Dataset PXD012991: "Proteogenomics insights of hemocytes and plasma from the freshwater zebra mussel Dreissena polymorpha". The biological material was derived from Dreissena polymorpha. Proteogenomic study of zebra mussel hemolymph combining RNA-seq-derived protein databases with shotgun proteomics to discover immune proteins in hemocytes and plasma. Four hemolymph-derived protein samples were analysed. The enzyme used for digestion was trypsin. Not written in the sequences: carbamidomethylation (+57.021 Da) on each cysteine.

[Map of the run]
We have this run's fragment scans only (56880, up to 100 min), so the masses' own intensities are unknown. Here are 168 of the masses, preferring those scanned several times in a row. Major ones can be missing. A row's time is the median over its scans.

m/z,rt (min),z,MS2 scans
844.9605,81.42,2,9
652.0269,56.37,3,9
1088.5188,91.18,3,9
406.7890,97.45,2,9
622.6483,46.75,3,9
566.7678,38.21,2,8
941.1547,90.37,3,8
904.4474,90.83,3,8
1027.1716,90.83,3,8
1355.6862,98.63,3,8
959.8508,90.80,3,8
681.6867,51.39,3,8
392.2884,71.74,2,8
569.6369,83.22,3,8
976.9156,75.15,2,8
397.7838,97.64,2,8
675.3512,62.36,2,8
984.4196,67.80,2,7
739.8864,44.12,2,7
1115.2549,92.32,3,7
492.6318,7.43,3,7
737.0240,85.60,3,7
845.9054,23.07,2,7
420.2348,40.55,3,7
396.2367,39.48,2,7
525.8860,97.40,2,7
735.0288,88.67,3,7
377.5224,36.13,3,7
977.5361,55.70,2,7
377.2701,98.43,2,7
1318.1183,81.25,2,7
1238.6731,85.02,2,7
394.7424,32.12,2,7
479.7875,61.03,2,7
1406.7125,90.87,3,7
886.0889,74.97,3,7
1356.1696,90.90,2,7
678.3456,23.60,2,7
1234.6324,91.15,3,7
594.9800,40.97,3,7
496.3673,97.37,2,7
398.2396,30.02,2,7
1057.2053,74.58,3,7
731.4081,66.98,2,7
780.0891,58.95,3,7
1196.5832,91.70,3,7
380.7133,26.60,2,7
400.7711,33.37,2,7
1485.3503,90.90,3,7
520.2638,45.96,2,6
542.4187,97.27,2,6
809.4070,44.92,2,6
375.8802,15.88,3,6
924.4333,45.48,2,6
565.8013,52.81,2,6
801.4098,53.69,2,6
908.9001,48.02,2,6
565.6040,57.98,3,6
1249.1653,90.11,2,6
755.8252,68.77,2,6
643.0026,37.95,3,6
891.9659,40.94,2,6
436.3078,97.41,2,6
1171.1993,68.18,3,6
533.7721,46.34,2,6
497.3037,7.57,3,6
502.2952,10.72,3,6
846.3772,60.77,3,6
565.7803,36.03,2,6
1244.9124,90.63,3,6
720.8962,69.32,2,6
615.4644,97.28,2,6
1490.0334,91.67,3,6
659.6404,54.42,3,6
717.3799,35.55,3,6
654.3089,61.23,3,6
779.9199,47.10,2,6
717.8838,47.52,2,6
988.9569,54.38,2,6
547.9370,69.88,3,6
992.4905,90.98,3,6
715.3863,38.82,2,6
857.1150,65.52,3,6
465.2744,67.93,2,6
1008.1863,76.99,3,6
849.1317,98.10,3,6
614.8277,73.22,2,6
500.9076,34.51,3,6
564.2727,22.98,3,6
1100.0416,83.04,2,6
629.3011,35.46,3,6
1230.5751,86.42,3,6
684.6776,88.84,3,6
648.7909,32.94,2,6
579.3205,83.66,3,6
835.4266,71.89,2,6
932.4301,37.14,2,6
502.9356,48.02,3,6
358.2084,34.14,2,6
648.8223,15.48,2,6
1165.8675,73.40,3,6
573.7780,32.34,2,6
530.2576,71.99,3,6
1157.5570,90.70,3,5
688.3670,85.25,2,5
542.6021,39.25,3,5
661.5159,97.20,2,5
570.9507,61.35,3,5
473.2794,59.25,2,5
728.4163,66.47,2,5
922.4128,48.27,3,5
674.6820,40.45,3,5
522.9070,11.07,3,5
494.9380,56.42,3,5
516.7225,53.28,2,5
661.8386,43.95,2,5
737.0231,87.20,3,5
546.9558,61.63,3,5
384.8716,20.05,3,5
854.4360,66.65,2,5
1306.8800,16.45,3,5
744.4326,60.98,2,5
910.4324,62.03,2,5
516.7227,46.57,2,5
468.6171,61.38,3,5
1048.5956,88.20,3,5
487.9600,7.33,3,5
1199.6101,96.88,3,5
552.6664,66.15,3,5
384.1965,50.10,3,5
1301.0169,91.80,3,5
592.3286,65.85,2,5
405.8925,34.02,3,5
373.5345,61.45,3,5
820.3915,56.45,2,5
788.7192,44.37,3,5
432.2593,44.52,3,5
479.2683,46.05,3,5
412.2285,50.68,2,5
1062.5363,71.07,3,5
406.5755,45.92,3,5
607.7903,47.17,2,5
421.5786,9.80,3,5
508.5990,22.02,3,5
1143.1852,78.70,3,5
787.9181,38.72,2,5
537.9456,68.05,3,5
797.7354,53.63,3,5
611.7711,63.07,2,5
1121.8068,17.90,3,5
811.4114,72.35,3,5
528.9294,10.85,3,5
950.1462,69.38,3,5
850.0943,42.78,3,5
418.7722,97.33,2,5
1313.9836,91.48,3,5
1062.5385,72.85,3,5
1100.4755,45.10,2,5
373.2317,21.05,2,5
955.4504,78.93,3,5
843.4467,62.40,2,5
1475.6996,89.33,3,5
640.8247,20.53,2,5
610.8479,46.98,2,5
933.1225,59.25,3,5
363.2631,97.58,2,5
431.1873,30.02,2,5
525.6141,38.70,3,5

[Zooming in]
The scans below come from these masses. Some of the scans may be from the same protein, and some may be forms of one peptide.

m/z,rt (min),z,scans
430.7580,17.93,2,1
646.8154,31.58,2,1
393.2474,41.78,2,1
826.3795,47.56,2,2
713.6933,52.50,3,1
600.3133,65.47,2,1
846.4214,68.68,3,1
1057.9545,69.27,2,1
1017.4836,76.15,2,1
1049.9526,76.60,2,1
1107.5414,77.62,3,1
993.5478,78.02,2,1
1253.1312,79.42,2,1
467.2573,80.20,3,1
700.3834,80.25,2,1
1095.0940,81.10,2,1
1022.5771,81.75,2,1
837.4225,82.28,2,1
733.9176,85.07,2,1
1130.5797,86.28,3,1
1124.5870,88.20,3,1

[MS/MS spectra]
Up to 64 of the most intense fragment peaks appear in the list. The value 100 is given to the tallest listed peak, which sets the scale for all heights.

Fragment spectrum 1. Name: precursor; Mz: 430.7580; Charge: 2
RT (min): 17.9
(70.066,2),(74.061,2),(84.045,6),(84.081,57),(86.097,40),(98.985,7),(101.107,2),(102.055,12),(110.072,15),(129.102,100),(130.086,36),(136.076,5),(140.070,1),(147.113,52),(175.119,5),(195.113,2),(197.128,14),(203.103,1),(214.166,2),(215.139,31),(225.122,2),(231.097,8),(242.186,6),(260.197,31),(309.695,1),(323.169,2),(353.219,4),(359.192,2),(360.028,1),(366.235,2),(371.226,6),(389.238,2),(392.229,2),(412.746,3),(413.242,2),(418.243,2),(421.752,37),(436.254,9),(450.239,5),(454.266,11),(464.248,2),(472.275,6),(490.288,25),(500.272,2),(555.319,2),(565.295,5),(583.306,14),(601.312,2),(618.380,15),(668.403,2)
Sequences that fit:
1) ELKTEIK (90%)
Assigned peaks:
imm. T	74.061
imm. E-H2O	84.045
imm. K-NH3	84.081
imm. L/I	86.097
imm. K	101.107
a1	102.055
y1-H2O	129.102
y1-NH3	130.086
y1	147.113
int(TE-CO)	203.103
a2	215.139
b2-H2O	225.122
int(TE)	231.097
y2-H2O	242.186
y2	260.197
y5²⁺	309.695
b3-H2O	353.219
int(KTE)	359.192
y6²⁺	366.235
b3	371.226
y3	389.238
precursor-H2O²⁺	421.752
b4-H2O	454.266
b4	472.275
y4	490.288
b5-H2O	583.306
b5	601.312
y5	618.380

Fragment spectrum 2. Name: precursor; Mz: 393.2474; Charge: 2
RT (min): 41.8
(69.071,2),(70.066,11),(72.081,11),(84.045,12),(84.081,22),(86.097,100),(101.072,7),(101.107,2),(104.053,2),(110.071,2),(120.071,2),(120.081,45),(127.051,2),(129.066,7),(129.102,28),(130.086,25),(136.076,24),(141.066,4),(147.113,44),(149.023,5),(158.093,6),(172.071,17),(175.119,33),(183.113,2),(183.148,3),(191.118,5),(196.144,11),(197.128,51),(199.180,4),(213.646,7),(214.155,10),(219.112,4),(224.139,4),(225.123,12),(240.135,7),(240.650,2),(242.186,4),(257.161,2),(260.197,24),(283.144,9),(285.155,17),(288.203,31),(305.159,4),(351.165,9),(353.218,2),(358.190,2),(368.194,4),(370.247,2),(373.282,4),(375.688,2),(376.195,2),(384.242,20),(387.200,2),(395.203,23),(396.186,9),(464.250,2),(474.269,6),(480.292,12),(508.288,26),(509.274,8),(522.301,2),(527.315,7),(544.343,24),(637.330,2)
Sequences that fit:
1) QLGNILK (95%)
From: Exportin-1 (DPMN_071396, A0A9D4BW74)
Assigned peaks:
imm. Q-NH3	84.045
imm. K-NH3	84.081
imm. L/I	86.097
a1	101.072
imm. K	101.107
y1-H2O	129.102
y1-NH3	130.086
y1	147.113
int(GN)	172.071
a2	214.155
b2-H2O	224.139
b2-NH3	225.123
y2-H2O	242.186
y2	260.197
int(LGN)	285.155
y3	373.282
precursor-H2O²⁺	384.242
b4-H2O	395.203
b4-NH3	396.186
b5-H2O	508.288
b5-NH3	509.274
y5-NH3	527.315
y5	544.343

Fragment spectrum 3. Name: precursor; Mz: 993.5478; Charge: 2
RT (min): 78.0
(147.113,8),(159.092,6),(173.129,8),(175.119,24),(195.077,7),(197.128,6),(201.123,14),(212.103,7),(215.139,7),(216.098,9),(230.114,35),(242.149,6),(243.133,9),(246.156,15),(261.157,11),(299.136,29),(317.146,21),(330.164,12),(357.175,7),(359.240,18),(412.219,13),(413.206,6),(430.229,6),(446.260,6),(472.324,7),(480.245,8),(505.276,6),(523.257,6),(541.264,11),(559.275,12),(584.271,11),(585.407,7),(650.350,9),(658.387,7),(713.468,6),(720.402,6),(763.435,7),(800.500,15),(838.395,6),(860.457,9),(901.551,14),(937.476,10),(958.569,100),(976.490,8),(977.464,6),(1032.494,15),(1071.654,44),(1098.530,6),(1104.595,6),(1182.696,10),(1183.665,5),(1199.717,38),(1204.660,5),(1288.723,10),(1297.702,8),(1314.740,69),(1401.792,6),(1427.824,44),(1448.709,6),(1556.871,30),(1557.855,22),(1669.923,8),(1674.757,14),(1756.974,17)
Sequences that fit:
1) TQSLEIDQLGTSQLLLAR (99%)
From: Uncharacterized protein (DPMN_087123, A0A9D4KTA5)
Assigned peaks:
int(SL-CO)	173.129
y1	175.119
int(SL)	201.123
b2-H2O	212.103
int(LE-CO)	215.139
int(QS)	216.098
b2	230.114
int(QL)	242.149
int(LE)	243.133
y2	246.156
b3-H2O	299.136
b3	317.146
int(SLE)	330.164
int(IDQ)	357.175
y3	359.240
b4-H2O	412.219
b4-NH3	413.206
b4	430.229
y4	472.324
b5-H2O	541.264
b5	559.275
y5	585.407
y6	713.468
y7	800.500
y8	901.551
y9	958.569
y10	1071.654
y11-NH3	1182.696
y11	1199.717
y12-NH3	1297.702
y12	1314.740
y13	1427.824
y14	1556.871
y16	1756.974

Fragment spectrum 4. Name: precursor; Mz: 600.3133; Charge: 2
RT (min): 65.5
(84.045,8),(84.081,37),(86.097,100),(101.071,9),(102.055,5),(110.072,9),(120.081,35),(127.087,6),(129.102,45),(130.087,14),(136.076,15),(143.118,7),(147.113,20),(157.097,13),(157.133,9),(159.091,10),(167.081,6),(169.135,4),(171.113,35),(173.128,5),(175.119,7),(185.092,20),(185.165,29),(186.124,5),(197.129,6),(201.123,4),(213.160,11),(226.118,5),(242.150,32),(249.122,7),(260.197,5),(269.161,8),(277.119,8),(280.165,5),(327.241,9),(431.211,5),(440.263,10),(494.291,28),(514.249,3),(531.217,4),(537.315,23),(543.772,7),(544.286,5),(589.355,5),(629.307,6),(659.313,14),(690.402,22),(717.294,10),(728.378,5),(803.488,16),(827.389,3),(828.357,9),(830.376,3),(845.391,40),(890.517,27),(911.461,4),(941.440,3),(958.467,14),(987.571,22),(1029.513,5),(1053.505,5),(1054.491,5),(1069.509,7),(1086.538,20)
Sequences that fit: unknown
Part of the spectrum fits: VLPSITTEVLK [z=2] - y1 147.113, b2 213.160, y2 260.197, y5 589.355, y6 690.402, y7 803.488, y8 890.517, y9 987.571

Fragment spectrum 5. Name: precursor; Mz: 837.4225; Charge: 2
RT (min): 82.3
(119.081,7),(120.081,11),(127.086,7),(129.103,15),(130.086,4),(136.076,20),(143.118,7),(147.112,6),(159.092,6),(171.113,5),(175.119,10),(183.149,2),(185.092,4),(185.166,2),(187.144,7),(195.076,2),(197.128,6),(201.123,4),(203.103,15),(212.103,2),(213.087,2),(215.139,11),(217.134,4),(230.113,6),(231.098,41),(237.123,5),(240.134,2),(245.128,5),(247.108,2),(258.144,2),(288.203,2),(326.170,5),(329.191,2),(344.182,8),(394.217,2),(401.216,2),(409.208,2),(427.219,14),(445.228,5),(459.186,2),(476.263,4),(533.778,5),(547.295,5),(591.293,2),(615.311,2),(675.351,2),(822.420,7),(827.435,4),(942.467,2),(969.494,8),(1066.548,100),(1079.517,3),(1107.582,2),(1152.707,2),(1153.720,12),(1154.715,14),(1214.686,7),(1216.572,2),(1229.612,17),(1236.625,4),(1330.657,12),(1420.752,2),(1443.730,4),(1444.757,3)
Sequences that fit:
1) TELTYPFFQAFGPR (99%)
From: ABC-2 type transporter transmembrane domain-containing protein (DPMN_118707, A0A9D4JRB8)
Assigned peaks:
imm. F	120.081
imm. Y	136.076
y1	175.119
int(LT-CO)	187.144
int(LT-H2O)	197.128
a2	203.103
b2-H2O	213.087
int(LT)	215.139
int(PF-CO)	217.134
b2	231.098
int(PF)	245.128
b3-H2O	326.170
y3	329.191
b3	344.182
b4-H2O	427.219
b4	445.228
y4	476.263
y9²⁺	533.778
y5	547.295
int(PFFQA)	591.293
y10²⁺	615.311
y6	675.351
y7	822.420
y8	969.494
y9	1066.548
y10	1229.612
y11	1330.657
y12	1443.730

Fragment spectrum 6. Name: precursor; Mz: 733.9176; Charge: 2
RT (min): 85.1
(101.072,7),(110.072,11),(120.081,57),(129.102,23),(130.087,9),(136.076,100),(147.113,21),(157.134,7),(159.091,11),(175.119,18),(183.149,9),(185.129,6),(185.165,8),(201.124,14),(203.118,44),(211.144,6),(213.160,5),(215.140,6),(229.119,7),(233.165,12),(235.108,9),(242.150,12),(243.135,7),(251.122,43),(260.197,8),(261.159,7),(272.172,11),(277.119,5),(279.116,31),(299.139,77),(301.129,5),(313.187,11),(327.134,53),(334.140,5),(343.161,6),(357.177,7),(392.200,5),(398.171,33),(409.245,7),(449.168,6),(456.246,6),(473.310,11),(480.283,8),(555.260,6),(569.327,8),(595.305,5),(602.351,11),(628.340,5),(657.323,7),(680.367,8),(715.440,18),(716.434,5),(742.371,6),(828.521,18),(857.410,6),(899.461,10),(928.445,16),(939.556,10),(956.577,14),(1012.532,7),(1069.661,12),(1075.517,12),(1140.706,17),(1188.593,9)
Sequences that fit:
1) YYALQILENVIK (99%)
From: Exportin-1 (DPMN_071396, A0A9D4BW74)
Assigned peaks:
imm. Q	101.072
y1-H2O	129.102
y1-NH3	130.087
imm. Y	136.076
y1	147.113
int(AL-CO)	157.134
int(AL)	185.129
int(VI-CO)	185.165
int(VI)	213.160
int(LE-CO)	215.140
int(YA)	235.108
int(LQ)	242.150
int(LE)	243.135
y2	260.197
a2	299.139
int(ALQ)	313.187
b2	327.134
int(ENV)	343.161
int(LEN)	357.177
b3	398.171
int(LENV)	456.246
y4	473.310
y5	602.351
y6	715.440
y7	828.521
y8-NH3	939.556
y8	956.577
y9	1069.661
y10	1140.706
Further peaks fit a co-eluting peptide: FMLFADFDAYVK [z=2] - b2 279.116, b3 392.200, y3 409.245, y4 480.283, y5 595.305, y7 857.410, y8 928.445, y9 1075.517, y10 1188.593

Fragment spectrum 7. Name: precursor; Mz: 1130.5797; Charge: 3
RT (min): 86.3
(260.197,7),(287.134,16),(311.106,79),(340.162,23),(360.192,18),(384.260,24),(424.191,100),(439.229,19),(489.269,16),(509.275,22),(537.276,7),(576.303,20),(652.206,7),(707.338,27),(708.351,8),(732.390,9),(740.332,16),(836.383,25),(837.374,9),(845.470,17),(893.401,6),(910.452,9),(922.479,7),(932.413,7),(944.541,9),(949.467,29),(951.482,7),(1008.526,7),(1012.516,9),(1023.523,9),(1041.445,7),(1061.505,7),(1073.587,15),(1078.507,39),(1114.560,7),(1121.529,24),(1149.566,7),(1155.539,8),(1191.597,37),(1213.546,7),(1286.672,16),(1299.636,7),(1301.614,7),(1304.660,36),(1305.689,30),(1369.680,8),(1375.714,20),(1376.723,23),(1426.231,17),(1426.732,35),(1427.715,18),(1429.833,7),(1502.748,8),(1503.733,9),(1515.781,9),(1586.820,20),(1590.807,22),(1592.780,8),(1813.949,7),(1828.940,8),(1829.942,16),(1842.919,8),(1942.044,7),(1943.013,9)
Sequences that fit:
1) YM[Oxidation]LLPNQVWDGIIN[Deamidated]QATQNVEVLKDGDAVK with an M+1 precursor (45%)
2) YM[Oxidation]LLPNQVWDGIINQATQNVEVLKDGDAVK with an M+2 precursor (20%)
3) YM[Oxidation]LLPN[Deamidated]QVWDGIINQATQNVEVLKDGDAVK with an M+1 precursor (10%)
4) YM[Oxidation]LLPNQVWDGIINQ[Deamidated]ATQNVEVLKDGDAVK with an M+1 precursor (10%)
From: Exportin-1 (DPMN_071396, A0A9D4BW74)
Assigned peaks for the leading candidate:
b2	311.106
int(PNQ)	340.162
b3-CH4SO	360.192
b3	424.191
int(PNQV)	439.229
y5	489.269
b4	537.276
y7	732.390
y8	845.470
y9	944.541
y10	1073.587
y21²⁺	1114.560
y25-NH3²⁺	1369.680
y26²⁺	1426.732
y14	1515.781
y15	1586.820
y17	1829.942
y18	1943.013

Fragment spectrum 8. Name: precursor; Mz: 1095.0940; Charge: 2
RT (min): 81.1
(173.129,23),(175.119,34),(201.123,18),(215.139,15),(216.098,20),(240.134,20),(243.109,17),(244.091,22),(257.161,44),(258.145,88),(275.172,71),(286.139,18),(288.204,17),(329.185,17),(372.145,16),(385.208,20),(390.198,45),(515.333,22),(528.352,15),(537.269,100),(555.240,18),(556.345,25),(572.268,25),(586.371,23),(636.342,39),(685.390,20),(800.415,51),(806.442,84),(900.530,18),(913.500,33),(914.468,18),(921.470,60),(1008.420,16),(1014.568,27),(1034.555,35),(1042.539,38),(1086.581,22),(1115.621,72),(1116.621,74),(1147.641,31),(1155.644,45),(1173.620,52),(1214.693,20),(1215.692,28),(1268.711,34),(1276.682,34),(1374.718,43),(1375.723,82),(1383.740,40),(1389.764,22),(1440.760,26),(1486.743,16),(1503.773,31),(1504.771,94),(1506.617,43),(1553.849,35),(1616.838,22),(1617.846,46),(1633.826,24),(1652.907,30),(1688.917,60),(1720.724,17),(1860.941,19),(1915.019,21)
Sequences that fit:
1) KLGGTVEDIELIDGLVFDQK (99%)
From: T-complex protein 1 subunit delta (DPMN_101754, A0A9D4LKH8)
Assigned peaks:
int(TV-CO)	173.129
int(TV)	201.123
int(GGT)	216.098
int(DQ)	244.091
y2-H2O	257.161
y2-NH3	258.145
y2	275.172
int(IDG)	286.139
int(LGGT)	329.185
int(DGLV)	385.208
y3	390.198
a6	528.352
y4	537.269
b6	556.345
y5	636.342
b7	685.390
b8	800.415
y7	806.442
b9	913.500
y8	921.470
y9	1034.555
b10	1042.539
precursor-NH3²⁺	1086.581
y10	1147.641
b12	1268.711
y11	1276.682
b13	1383.740
y12	1389.764
b14	1440.760
b15	1553.849
y14	1633.826
b16	1652.907
b18	1915.019

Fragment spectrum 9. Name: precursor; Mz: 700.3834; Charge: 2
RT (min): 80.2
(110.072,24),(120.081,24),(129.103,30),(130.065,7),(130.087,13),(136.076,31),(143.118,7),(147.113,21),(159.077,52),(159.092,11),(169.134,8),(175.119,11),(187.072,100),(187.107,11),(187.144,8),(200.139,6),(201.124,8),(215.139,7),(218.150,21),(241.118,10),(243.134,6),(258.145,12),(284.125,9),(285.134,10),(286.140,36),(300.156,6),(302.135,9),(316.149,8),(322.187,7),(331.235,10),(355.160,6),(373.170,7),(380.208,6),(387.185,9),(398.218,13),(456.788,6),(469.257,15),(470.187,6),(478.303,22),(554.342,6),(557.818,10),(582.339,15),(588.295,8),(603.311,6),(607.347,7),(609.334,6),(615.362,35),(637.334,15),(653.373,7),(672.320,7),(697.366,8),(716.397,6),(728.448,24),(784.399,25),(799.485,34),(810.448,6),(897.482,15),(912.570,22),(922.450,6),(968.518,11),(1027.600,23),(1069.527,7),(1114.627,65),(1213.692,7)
Sequences that fit:
1) DAVSDLALHFLAK (99%)
From: T-complex protein 1 subunit delta (DPMN_101754, A0A9D4LKH8)
Assigned peaks:
imm. H	110.072
imm. F	120.081
y1-H2O	129.103
y1-NH3	130.087
y1	147.113
a2	159.077
b2	187.072
int(VS)	187.107
y2-H2O	200.139
y2-NH3	201.124
y2	218.150
a3	258.145
int(VSD-H2O)	284.125
int(HF)	285.134
b3	286.140
int(DLA)	300.156
int(VSD)	302.135
int(SDL)	316.149
int(ALH)	322.187
y3	331.235
b4-H2O	355.160
b4	373.170
int(SDLA)	387.185
int(LHF)	398.218
y8²⁺	456.788
int(ALHF)	469.257
b5-H2O	470.187
y4	478.303
y10²⁺	557.818
y11²⁺	607.347
y5	615.362
b7	672.320
y6	728.448
y7	799.485
y8	912.570
y9	1027.600
b10	1069.527
y10	1114.627
y11	1213.692

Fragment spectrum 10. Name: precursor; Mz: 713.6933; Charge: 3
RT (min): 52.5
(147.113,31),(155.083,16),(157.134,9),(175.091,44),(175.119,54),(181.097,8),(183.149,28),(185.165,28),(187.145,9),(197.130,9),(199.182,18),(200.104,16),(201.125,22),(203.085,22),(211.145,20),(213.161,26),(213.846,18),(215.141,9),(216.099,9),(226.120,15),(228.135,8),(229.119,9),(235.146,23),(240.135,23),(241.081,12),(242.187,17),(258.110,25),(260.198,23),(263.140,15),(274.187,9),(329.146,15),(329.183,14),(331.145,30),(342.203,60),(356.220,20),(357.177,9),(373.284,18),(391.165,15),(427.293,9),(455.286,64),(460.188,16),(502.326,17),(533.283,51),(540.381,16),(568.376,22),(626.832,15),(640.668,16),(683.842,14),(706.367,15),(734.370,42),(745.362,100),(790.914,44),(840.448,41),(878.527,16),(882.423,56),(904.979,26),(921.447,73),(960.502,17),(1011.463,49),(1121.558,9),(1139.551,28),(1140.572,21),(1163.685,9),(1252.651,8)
Sequences that fit:
1) MAQEVLTNLKEHPDAWTR (99%)
From: Exportin-1 (DPMN_071396, A0A9D4BW74)
Assigned peaks:
a2	175.091
y1	175.119
int(VL-CO)	185.165
int(LT-CO)	187.145
int(LT-H2O)	197.130
int(AQ)	200.104
int(EV-CO)	201.125
b2	203.085
int(VL)	213.161
int(LT)	215.141
int(TN)	216.099
int(NL)	228.135
int(EV)	229.119
int(LK)	242.187
int(QE)	258.110
int(AQE)	329.146
int(LTN)	329.183
b3	331.145
int(EVL)	342.203
int(QEV)	357.177
b4	460.188
y4	533.283
y10²⁺	626.832
y11²⁺	683.842
y12²⁺	734.370
y6	745.362
y13²⁺	790.914
y14²⁺	840.448
y7	882.423
y15²⁺	904.979
y8	1011.463
y9-H2O	1121.558
y9	1139.551
y10	1252.651

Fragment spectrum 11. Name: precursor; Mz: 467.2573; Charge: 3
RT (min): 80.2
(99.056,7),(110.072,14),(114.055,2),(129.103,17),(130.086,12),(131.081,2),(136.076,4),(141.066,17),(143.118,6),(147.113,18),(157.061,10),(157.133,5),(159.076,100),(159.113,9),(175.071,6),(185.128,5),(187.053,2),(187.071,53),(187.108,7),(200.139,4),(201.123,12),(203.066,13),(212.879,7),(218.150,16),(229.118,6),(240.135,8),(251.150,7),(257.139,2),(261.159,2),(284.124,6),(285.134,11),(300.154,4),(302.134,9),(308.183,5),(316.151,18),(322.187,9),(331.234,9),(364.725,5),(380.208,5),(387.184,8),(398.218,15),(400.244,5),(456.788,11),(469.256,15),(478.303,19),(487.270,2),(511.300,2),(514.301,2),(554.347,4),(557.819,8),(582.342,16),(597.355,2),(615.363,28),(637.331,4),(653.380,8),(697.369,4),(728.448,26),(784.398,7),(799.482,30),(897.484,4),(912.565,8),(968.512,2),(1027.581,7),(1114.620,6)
Same neutral mass as scan 9, at another charge and at about the same time. Shared peaks include scan 9's y5, y6, y7, y8, y8²⁺, y9, y10 and y10²⁺.
Sequences that fit:
1) DAVSDLALHFLAK (99%)
From: T-complex protein 1 subunit delta (DPMN_101754, A0A9D4LKH8)
Assigned peaks:
imm. H	110.072
y1-H2O	129.103
y1-NH3	130.086
y1	147.113
int(LA-CO)	157.133
a2	159.076
int(VS-CO)	159.113
int(SD-CO)	175.071
int(LA)	185.128
b2	187.071
int(VS)	187.108
y2-H2O	200.139
y2-NH3	201.123
int(SD)	203.066
y2	218.150
int(DL)	229.118
int(LH)	251.150
int(HF-CO)	257.139
int(FL)	261.159
int(VSD-H2O)	284.124
int(HF)	285.134
int(DLA)	300.154
int(VSD)	302.134
y5²⁺	308.183
int(SDL)	316.151
int(ALH)	322.187
y3	331.234
y6²⁺	364.725
int(SDLA)	387.184
int(LHF)	398.218
y7²⁺	400.244
y8²⁺	456.788
int(ALHF)	469.256
y4	478.303
int(LHFL)	511.300
y9²⁺	514.301
y10²⁺	557.819
y5	615.363
y6	728.448
y7	799.482
y8	912.565
y9	1027.581
y10	1114.620

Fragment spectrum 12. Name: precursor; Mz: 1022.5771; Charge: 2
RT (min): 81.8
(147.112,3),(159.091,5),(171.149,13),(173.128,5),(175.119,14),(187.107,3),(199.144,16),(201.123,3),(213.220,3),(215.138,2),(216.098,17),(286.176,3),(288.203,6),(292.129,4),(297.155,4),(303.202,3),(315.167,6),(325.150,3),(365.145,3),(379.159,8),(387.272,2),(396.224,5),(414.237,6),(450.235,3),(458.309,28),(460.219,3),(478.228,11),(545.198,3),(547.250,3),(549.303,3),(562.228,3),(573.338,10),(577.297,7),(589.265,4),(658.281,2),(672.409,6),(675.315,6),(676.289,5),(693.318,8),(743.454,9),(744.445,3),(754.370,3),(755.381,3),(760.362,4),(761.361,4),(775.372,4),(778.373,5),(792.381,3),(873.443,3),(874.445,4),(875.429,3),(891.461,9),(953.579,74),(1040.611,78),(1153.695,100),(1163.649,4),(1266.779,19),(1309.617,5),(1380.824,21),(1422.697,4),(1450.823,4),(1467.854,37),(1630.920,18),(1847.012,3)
Sequences that fit:
1) VVSQYSNILSPIAVDAVLR (99%)
From: T-complex protein 1 subunit delta (DPMN_101754, A0A9D4LKH8)
Assigned peaks:
a2	171.149
int(LS-CO)	173.128
y1	175.119
int(VS)	187.107
b2	199.144
int(LS)	201.123
int(SQ)	216.098
b3	286.176
y2	288.203
int(QY)	292.129
int(VSQ-H2O)	297.155
int(VSQ)	315.167
int(YSN)	365.145
int(SQY)	379.159
y3	387.272
b4-H2O	396.224
b4	414.237
y4	458.309
int(VSQY)	478.228
a5	549.303
y5	573.338
b5	577.297
y6	672.409
b7-H2O	760.362
b7	778.373
b8-H2O	873.443
b8	891.461
y9	953.579
y10	1040.611
y11	1153.695
y12	1266.779
y13	1380.824
y14-NH3	1450.823
y14	1467.854
y15	1630.920

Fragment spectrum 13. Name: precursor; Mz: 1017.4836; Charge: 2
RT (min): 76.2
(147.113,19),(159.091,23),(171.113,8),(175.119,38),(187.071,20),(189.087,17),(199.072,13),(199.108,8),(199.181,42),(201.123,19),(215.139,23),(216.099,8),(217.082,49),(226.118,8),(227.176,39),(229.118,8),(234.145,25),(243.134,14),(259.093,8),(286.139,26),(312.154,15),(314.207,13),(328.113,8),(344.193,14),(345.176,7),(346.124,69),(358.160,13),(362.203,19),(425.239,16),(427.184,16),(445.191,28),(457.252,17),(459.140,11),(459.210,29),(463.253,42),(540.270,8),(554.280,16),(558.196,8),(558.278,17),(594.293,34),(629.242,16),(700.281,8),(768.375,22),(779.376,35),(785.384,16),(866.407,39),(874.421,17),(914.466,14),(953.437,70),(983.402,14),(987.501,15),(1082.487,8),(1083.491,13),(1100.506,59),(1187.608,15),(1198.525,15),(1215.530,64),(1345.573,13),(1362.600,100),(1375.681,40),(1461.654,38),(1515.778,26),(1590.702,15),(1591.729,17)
Sequences that fit:
1) LLSEEVFDFSSGQMTQSK with an M+1 precursor (99%)
From: Exportin-1 (DPMN_071396, A0A9D4BW74)
Assigned peaks:
y1	147.113
int(SE-CO)	189.087
int(SE-H2O)	199.072
a2	199.181
int(LS)	201.123
int(QS)	216.099
int(SE)	217.082
b2	227.176
int(EV)	229.118
y2	234.145
int(EE)	259.093
b3	314.207
int(SEE-H2O)	328.113
y3-H2O	344.193
y3-NH3	345.176
int(SEE)	346.124
int(EEV)	358.160
y3	362.203
b4-H2O	425.239
int(SEEV)	445.191
int(LSEE)	459.210
y4	463.253
b5-H2O	554.280
y5	594.293
y7	779.376
y8	866.407
y9	953.437
y10-H2O	1082.487
y10-H2O 13C	1083.491
y10	1100.506
y11	1215.530
y12-NH3	1345.573
y12	1362.600
y14	1590.702

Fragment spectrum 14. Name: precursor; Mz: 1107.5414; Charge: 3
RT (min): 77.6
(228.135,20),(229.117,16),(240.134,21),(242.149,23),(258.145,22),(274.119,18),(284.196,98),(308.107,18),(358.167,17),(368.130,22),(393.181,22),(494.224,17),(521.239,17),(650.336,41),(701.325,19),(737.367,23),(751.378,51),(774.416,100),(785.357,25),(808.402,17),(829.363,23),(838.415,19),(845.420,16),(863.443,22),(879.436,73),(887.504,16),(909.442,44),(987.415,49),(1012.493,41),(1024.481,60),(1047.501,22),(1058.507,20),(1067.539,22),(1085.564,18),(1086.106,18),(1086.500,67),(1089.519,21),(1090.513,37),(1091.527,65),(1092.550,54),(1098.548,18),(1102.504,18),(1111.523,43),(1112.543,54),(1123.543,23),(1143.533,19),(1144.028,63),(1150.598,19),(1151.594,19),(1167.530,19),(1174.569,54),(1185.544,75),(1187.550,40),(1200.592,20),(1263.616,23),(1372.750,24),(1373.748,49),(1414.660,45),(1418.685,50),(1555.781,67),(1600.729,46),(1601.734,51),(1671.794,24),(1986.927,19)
Sequences that fit:
1) IGLIQFCISPPKTDM[Oxidation]DNSVVVSDYTQMDK with an M+3 precursor (75%)
2) IGLIQFCISPPKTDM[Oxidation]DN[Deamidated]SVVVSDYTQMDK with an M+2 precursor (10%)
From: T-complex protein 1 subunit delta (DPMN_101754, A0A9D4LKH8)
Assigned peaks for the leading candidate:
b3	284.196
y3	393.181
y4	521.239
y6	785.357
y8	987.415
b19-NH3²⁺	1058.507
y20-CH4SO²⁺	1111.523
y20²⁺	1143.533
y20²⁺ 13C	1144.028
y10-H2O	1167.530
y10	1185.544
b22-H2O²⁺	1200.592
y14	1600.729
y14 13C	1601.734

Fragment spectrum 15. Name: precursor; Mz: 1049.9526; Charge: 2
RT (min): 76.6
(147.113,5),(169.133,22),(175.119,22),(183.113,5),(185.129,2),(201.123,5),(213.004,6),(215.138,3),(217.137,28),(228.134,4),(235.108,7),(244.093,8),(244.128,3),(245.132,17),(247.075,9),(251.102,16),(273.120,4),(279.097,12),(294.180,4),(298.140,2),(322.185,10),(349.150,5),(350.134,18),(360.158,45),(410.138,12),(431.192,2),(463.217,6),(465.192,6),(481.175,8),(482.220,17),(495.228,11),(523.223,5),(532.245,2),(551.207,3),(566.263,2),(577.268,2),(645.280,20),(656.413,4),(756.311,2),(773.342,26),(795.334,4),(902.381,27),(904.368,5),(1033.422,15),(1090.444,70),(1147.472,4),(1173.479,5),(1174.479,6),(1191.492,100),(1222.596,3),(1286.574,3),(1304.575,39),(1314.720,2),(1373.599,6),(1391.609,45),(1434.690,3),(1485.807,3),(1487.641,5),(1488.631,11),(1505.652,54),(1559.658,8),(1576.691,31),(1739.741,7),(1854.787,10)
Sequences that fit:
1) LMDYANSLTGMEQYCFR (99%)
From: T-complex protein 1 subunit delta (DPMN_101754, A0A9D4LKH8)
Assigned peaks:
y1	175.119
int(SL-H2O)	183.113
int(SL)	201.123
int(LT)	215.138
a2	217.137
int(YA)	235.108
b2	245.132
int(MD)	247.075
int(DY-CO)	251.102
int(ANS)	273.120
int(DY)	279.097
y2	322.185
int(YAN)	349.150
int(DYA)	350.134
b3	360.158
int(MDY)	410.138
y3-NH3	465.192
int(MDYA)	481.175
y3	482.220
a4	495.228
b4	523.223
y4	645.280
y5-NH3	756.311
y5	773.342
b7	795.334
y6	902.381
y7	1033.422
y8	1090.444
y9-H2O	1173.479
y9-H2O 13C	1174.479
y9	1191.492
y10-H2O	1286.574
y10	1304.575
y11-H2O	1373.599
y11	1391.609
y12-H2O	1487.641
y12-NH3	1488.631
y12	1505.652
y13-NH3	1559.658
y13	1576.691
y14	1739.741
y15	1854.787

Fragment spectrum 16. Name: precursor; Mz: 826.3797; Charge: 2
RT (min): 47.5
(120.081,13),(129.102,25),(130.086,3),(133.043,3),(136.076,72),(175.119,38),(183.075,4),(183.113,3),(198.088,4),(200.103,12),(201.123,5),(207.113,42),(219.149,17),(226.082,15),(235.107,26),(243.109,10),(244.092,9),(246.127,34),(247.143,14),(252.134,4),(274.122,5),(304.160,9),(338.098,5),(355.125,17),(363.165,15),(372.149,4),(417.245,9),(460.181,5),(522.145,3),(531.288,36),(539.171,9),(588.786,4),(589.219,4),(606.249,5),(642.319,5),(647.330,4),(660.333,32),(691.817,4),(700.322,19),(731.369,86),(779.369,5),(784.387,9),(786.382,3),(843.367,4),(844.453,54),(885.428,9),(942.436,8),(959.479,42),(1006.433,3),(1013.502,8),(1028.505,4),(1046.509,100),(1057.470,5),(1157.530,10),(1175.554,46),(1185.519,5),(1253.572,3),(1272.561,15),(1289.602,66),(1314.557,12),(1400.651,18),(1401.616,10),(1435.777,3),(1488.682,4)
Sequences that fit:
1) YAQNESDIAENLER (99%)
From: Uncharacterized protein (DPMN_087123, A0A9D4KTA5)
Assigned peaks:
imm. Y	136.076
y1	175.119
int(AQ)	200.103
a2	207.113
int(NE-H2O)	226.082
b2	235.107
int(QN)	243.109
int(NE)	244.092
y2	304.160
b3	363.165
int(QNE)	372.149
y3	417.245
b4-NH3	460.181
y4	531.288
b5-NH3	589.219
b5	606.249
y5-H2O	642.319
y5	660.333
y12-H2O²⁺	700.322
y6	731.369
y7	844.453
y8	959.479
y9-H2O	1028.505
y9	1046.509
y10	1175.554
y11-NH3	1272.561
y11	1289.602
y13	1488.682

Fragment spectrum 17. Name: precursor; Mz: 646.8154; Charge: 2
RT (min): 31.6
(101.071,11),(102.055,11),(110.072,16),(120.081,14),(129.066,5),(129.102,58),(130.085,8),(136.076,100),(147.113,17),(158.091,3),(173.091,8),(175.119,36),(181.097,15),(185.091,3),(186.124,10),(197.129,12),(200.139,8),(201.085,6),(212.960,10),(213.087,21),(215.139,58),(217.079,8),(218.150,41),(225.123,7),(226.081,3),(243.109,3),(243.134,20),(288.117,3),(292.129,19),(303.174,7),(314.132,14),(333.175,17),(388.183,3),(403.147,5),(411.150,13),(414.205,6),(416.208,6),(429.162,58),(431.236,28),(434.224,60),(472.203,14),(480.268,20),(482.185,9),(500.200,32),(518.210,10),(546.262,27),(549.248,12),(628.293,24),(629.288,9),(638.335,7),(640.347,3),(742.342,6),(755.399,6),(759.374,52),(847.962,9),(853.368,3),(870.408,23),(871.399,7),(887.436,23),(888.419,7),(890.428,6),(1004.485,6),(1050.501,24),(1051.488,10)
Sequences that fit:
1) ELYQNVDQQR (99%)
From: PH domain-containing protein (DPMN_174406, A0A9D4E4K2)
Assigned peaks:
imm. Q	101.071
a1	102.055
imm. Y	136.076
y1-NH3	158.091
y1	175.119
a2	215.139
b2-H2O	225.123
int(QN)	243.109
b2	243.134
int(YQ)	292.129
y2	303.174
b3-H2O	388.183
y3-NH3	414.205
y3	431.236
y4	546.262
y6-NH3	742.342
y6	759.374
y7-NH3	870.408
y7	887.436
y8	1050.501

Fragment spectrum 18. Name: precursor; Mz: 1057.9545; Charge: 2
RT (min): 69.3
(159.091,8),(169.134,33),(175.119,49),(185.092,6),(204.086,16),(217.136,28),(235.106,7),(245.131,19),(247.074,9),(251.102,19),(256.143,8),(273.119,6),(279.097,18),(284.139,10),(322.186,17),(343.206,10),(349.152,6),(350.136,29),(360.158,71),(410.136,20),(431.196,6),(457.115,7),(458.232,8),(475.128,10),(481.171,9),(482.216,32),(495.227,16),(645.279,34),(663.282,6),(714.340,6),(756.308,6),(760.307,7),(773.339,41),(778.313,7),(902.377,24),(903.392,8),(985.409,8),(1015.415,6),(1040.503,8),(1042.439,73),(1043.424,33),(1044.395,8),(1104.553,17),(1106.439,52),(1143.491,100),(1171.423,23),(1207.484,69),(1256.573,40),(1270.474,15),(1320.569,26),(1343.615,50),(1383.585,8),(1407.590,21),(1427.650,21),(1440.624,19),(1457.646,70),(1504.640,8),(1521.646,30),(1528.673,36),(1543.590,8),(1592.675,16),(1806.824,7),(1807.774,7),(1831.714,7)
Against scan 15, the neutral mass is about 16.00 Da heavier. The peaks in common include that scan's b2, b3, y1, y2, y3, y4, y5 and y6. Moved by the same mass: scan 15's y8 to 1106.439, y9 to 1207.484, y10 to 1320.569, y11 to 1407.590, y12 to 1521.646.
Sequences that fit:
1) LMDYANSLTGM[Oxidation]EQYCFR (99%)
From: T-complex protein 1 subunit delta (DPMN_101754, A0A9D4LKH8)
Assigned peaks:
y1	175.119
a2	217.136
b2	245.131
int(ANS)	273.119
y2	322.186
int(YAN)	349.152
int(DYA)	350.136
b3	360.158
int(MDY)	410.136
int(MDYA)	481.171
y3	482.216
y4	645.279
y5-NH3	756.308
y5	773.339
b7-NH3	778.313
y6	902.377
y8-CH4SO	1042.439
y8	1106.439
y9-CH4SO	1143.491
y9	1207.484
y10-CH4SO	1256.573
y10	1320.569
y11	1407.590
y12-CH4SO	1457.646
y12	1521.646
y13-CH4SO	1528.673
y13	1592.675

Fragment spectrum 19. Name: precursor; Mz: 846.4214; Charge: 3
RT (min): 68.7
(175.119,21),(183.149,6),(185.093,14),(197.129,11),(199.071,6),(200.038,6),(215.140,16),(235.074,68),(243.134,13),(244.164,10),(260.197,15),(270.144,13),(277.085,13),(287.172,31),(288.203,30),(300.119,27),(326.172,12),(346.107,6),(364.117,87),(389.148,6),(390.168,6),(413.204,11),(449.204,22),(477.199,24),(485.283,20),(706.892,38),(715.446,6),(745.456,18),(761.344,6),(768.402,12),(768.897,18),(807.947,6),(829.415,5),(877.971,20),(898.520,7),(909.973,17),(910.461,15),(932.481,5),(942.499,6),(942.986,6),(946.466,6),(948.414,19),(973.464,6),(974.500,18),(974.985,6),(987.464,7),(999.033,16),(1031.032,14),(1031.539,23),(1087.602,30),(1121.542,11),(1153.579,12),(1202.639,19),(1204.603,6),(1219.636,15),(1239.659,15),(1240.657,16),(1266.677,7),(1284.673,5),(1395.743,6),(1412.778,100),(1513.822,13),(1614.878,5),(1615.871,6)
Sequences that fit:
1) SM[Oxidation]EILEGM[Oxidation]TTPLDLNDRESLLK (99%)
From: T-complex protein 1 subunit delta (DPMN_101754, A0A9D4LKH8)
Assigned peaks:
int(EI-CO)	215.140
b2	235.074
int(EI)	243.134
y2	260.197
int(M[Oxidation]E)	277.085
b3-CH4SO	300.119
int(PLD)	326.172
b3-H2O	346.107
b3	364.117
int(M[Oxidation]EI)	390.168
b4-CH4SO	413.204
a4	449.204
b4	477.199
y12²⁺	706.892
y6	745.456
y20³⁺	768.402
y14²⁺	807.947
y16-CH4SO²⁺	877.971
y16²⁺	909.973
y17²⁺	974.500
y18-CH4SO²⁺	999.033
y18²⁺	1031.032
y18²⁺ 13C	1031.539
y9	1087.602
y10	1202.639
y12-NH3	1395.743
y12	1412.778
y13	1513.822
y14	1614.878
y14 13C	1615.871

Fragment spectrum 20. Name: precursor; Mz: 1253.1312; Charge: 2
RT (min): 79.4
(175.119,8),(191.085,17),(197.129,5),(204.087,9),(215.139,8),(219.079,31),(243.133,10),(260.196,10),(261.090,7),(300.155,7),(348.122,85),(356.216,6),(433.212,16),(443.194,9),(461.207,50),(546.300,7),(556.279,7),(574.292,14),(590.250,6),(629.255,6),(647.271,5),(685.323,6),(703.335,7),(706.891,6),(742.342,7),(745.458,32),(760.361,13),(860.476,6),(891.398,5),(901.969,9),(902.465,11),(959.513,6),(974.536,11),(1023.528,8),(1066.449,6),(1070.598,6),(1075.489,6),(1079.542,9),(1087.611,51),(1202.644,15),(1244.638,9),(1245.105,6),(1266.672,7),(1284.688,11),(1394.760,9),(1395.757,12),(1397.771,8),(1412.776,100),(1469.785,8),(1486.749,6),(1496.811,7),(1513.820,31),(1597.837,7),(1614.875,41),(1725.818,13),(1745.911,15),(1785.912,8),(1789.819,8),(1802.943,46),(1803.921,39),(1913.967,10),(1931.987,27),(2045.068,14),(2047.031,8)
Against scan 19, the neutral mass is about 31.99 Da lighter. Shared peaks include scan 19's y2, y6, y9, y10, y12, y12²⁺, y13 and y14.
Sequences that fit:
1) SMEILEGMTTPLDLNDRESLLK (99%)
From: T-complex protein 1 subunit delta (DPMN_101754, A0A9D4LKH8)
Assigned peaks:
a2	191.085
int(EI-CO)	215.139
b2	219.079
int(EI)	243.133
y2	260.196
int(ME)	261.090
int(LEG)	300.155
b3	348.122
int(EIL)	356.216
a4	433.212
b4-H2O	443.194
b4	461.207
a5	546.300
b5-H2O	556.279
b5	574.292
b6-H2O	685.323
b6	703.335
y12²⁺	706.891
b7-H2O	742.342
y6	745.458
b7	760.361
y7	860.476
b8	891.398
y16²⁺	901.969
y16²⁺ 13C	902.465
y8	974.536
y9-NH3	1070.598
b10-H2O	1075.489
y9	1087.611
y10	1202.644
y12-H2O	1394.760
y12-NH3	1395.757
y12	1412.776
y13-NH3	1496.811
y13	1513.820
y14-NH3	1597.837
y14	1614.875
y15	1745.911
y16-NH3	1785.912
y16	1802.943
y17-H2O	1913.967
y17	1931.987
y18	2045.068

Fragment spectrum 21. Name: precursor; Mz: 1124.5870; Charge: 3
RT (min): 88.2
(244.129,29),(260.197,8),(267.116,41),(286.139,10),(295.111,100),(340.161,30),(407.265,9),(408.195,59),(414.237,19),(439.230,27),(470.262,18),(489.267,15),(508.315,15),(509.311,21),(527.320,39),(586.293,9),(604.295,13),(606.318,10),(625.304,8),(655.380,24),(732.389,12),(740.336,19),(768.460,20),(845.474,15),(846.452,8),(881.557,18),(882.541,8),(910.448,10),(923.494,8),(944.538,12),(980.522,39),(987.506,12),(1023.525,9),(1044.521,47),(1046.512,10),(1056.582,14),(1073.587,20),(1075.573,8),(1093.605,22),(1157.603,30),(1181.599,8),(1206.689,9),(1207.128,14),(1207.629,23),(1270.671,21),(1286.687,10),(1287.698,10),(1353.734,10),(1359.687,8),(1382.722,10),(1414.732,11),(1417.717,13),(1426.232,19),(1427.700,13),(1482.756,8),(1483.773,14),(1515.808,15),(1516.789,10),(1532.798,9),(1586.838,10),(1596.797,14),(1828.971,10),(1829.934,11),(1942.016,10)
Sequences that fit:
1) YMLLPNQVWDGIINQATQNVEVLKDGDAVK (99%)
From: Exportin-1 (DPMN_071396, A0A9D4BW74)
Assigned peaks:
a2	267.116
int(DGI)	286.139
b2	295.111
int(PNQ)	340.161
b3	408.195
y4-H2O	414.237
int(PNQV)	439.230
y5	489.267
y6-H2O	586.293
y6	604.295
b6	732.389
int(PNQVWD)	740.336
y8	845.474
y9	944.538
y20²⁺	1056.582
y10	1073.587
y22²⁺	1207.128
y22²⁺ 13C	1207.629
y12	1286.687
y12 13C	1287.698
y13	1414.732
y26-NH3²⁺	1417.717
y26²⁺	1426.232
y27²⁺	1482.756
y14	1515.808
y15	1586.838
y17	1828.971
y18	1942.016

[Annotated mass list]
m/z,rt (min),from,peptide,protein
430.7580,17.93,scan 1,ELKTEIK,-
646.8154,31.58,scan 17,ELYQNVDQQR,PH domain-containing protein (A0A9D4E4K2)
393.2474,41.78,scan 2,QLGNILK,Exportin-1 (A0A9D4BW74)
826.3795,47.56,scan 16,YAQNESDIAENLER,Uncharacterized protein (A0A9D4KTA5)
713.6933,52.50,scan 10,MAQEVLTNLKEHPDAWTR,Exportin-1 (A0A9D4BW74)
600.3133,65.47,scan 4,unknown,-
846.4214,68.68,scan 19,SM[Oxidation]EILEGM[Oxidation]TTPLDLNDRESLLK,T-complex protein 1 subunit delta (A0A9D4LKH8)
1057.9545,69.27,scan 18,LMDYANSLTGM[Oxidation]EQYCFR,T-complex protein 1 subunit delta (A0A9D4LKH8)
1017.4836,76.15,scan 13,LLSEEVFDFSSGQMTQSK with an M+1 precursor,Exportin-1 (A0A9D4BW74)
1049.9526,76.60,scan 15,LMDYANSLTGMEQYCFR,T-complex protein 1 subunit delta (A0A9D4LKH8)
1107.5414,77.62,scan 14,IGLIQFCISPPKTDM[Oxidation]DNSVVVSDYTQMDK with an M+3 precursor (uncertain),T-complex protein 1 subunit delta (A0A9D4LKH8)
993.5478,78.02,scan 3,TQSLEIDQLGTSQLLLAR,Uncharacterized protein (A0A9D4KTA5)
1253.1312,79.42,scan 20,SMEILEGMTTPLDLNDRESLLK,T-complex protein 1 subunit delta (A0A9D4LKH8)
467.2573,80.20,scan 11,DAVSDLALHFLAK,T-complex protein 1 subunit delta (A0A9D4LKH8)
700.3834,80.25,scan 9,DAVSDLALHFLAK,T-complex protein 1 subunit delta (A0A9D4LKH8)
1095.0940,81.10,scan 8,KLGGTVEDIELIDGLVFDQK,T-complex protein 1 subunit delta (A0A9D4LKH8)
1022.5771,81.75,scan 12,VVSQYSNILSPIAVDAVLR,T-complex protein 1 subunit delta (A0A9D4LKH8)
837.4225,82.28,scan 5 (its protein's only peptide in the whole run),TELTYPFFQAFGPR,ABC-2 type transporter transmembrane domain-containing protein (A0A9D4JRB8) (rests on one peptide)
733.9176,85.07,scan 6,YYALQILENVIK,Exportin-1 (A0A9D4BW74)
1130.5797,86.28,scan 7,YM[Oxidation]LLPNQVWDGIIN[Deamidated]QATQNVEVLKDGDAVK with an M+1 precursor (uncertain),Exportin-1 (A0A9D4BW74)
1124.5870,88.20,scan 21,YMLLPNQVWDGIINQATQNVEVLKDGDAVK,Exportin-1 (A0A9D4BW74)

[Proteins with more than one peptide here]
- Scans 2, 6, 7, 10, 13 and 21: 5 peptides of Exportin-1 (DPMN_071396, A0A9D4BW74). These scans cover residues 40-57, 72-83, 168-185 and 650-686 of its 1066 residues.
- Scans 3 and 16: 2 peptides of Uncharacterized protein (DPMN_087123, A0A9D4KTA5). These scans cover residues 68-81 and 478-495 of its 758 residues.
- Scans 8, 9, 11, 12, 14, 15, 18, 19 and 20: 6 peptides of T-complex protein 1 subunit delta (DPMN_101754, A0A9D4LKH8). These scans cover residues 240-261, 271-289, 309-328, 343-371, 404-416 and 532-548 of its 635 residues.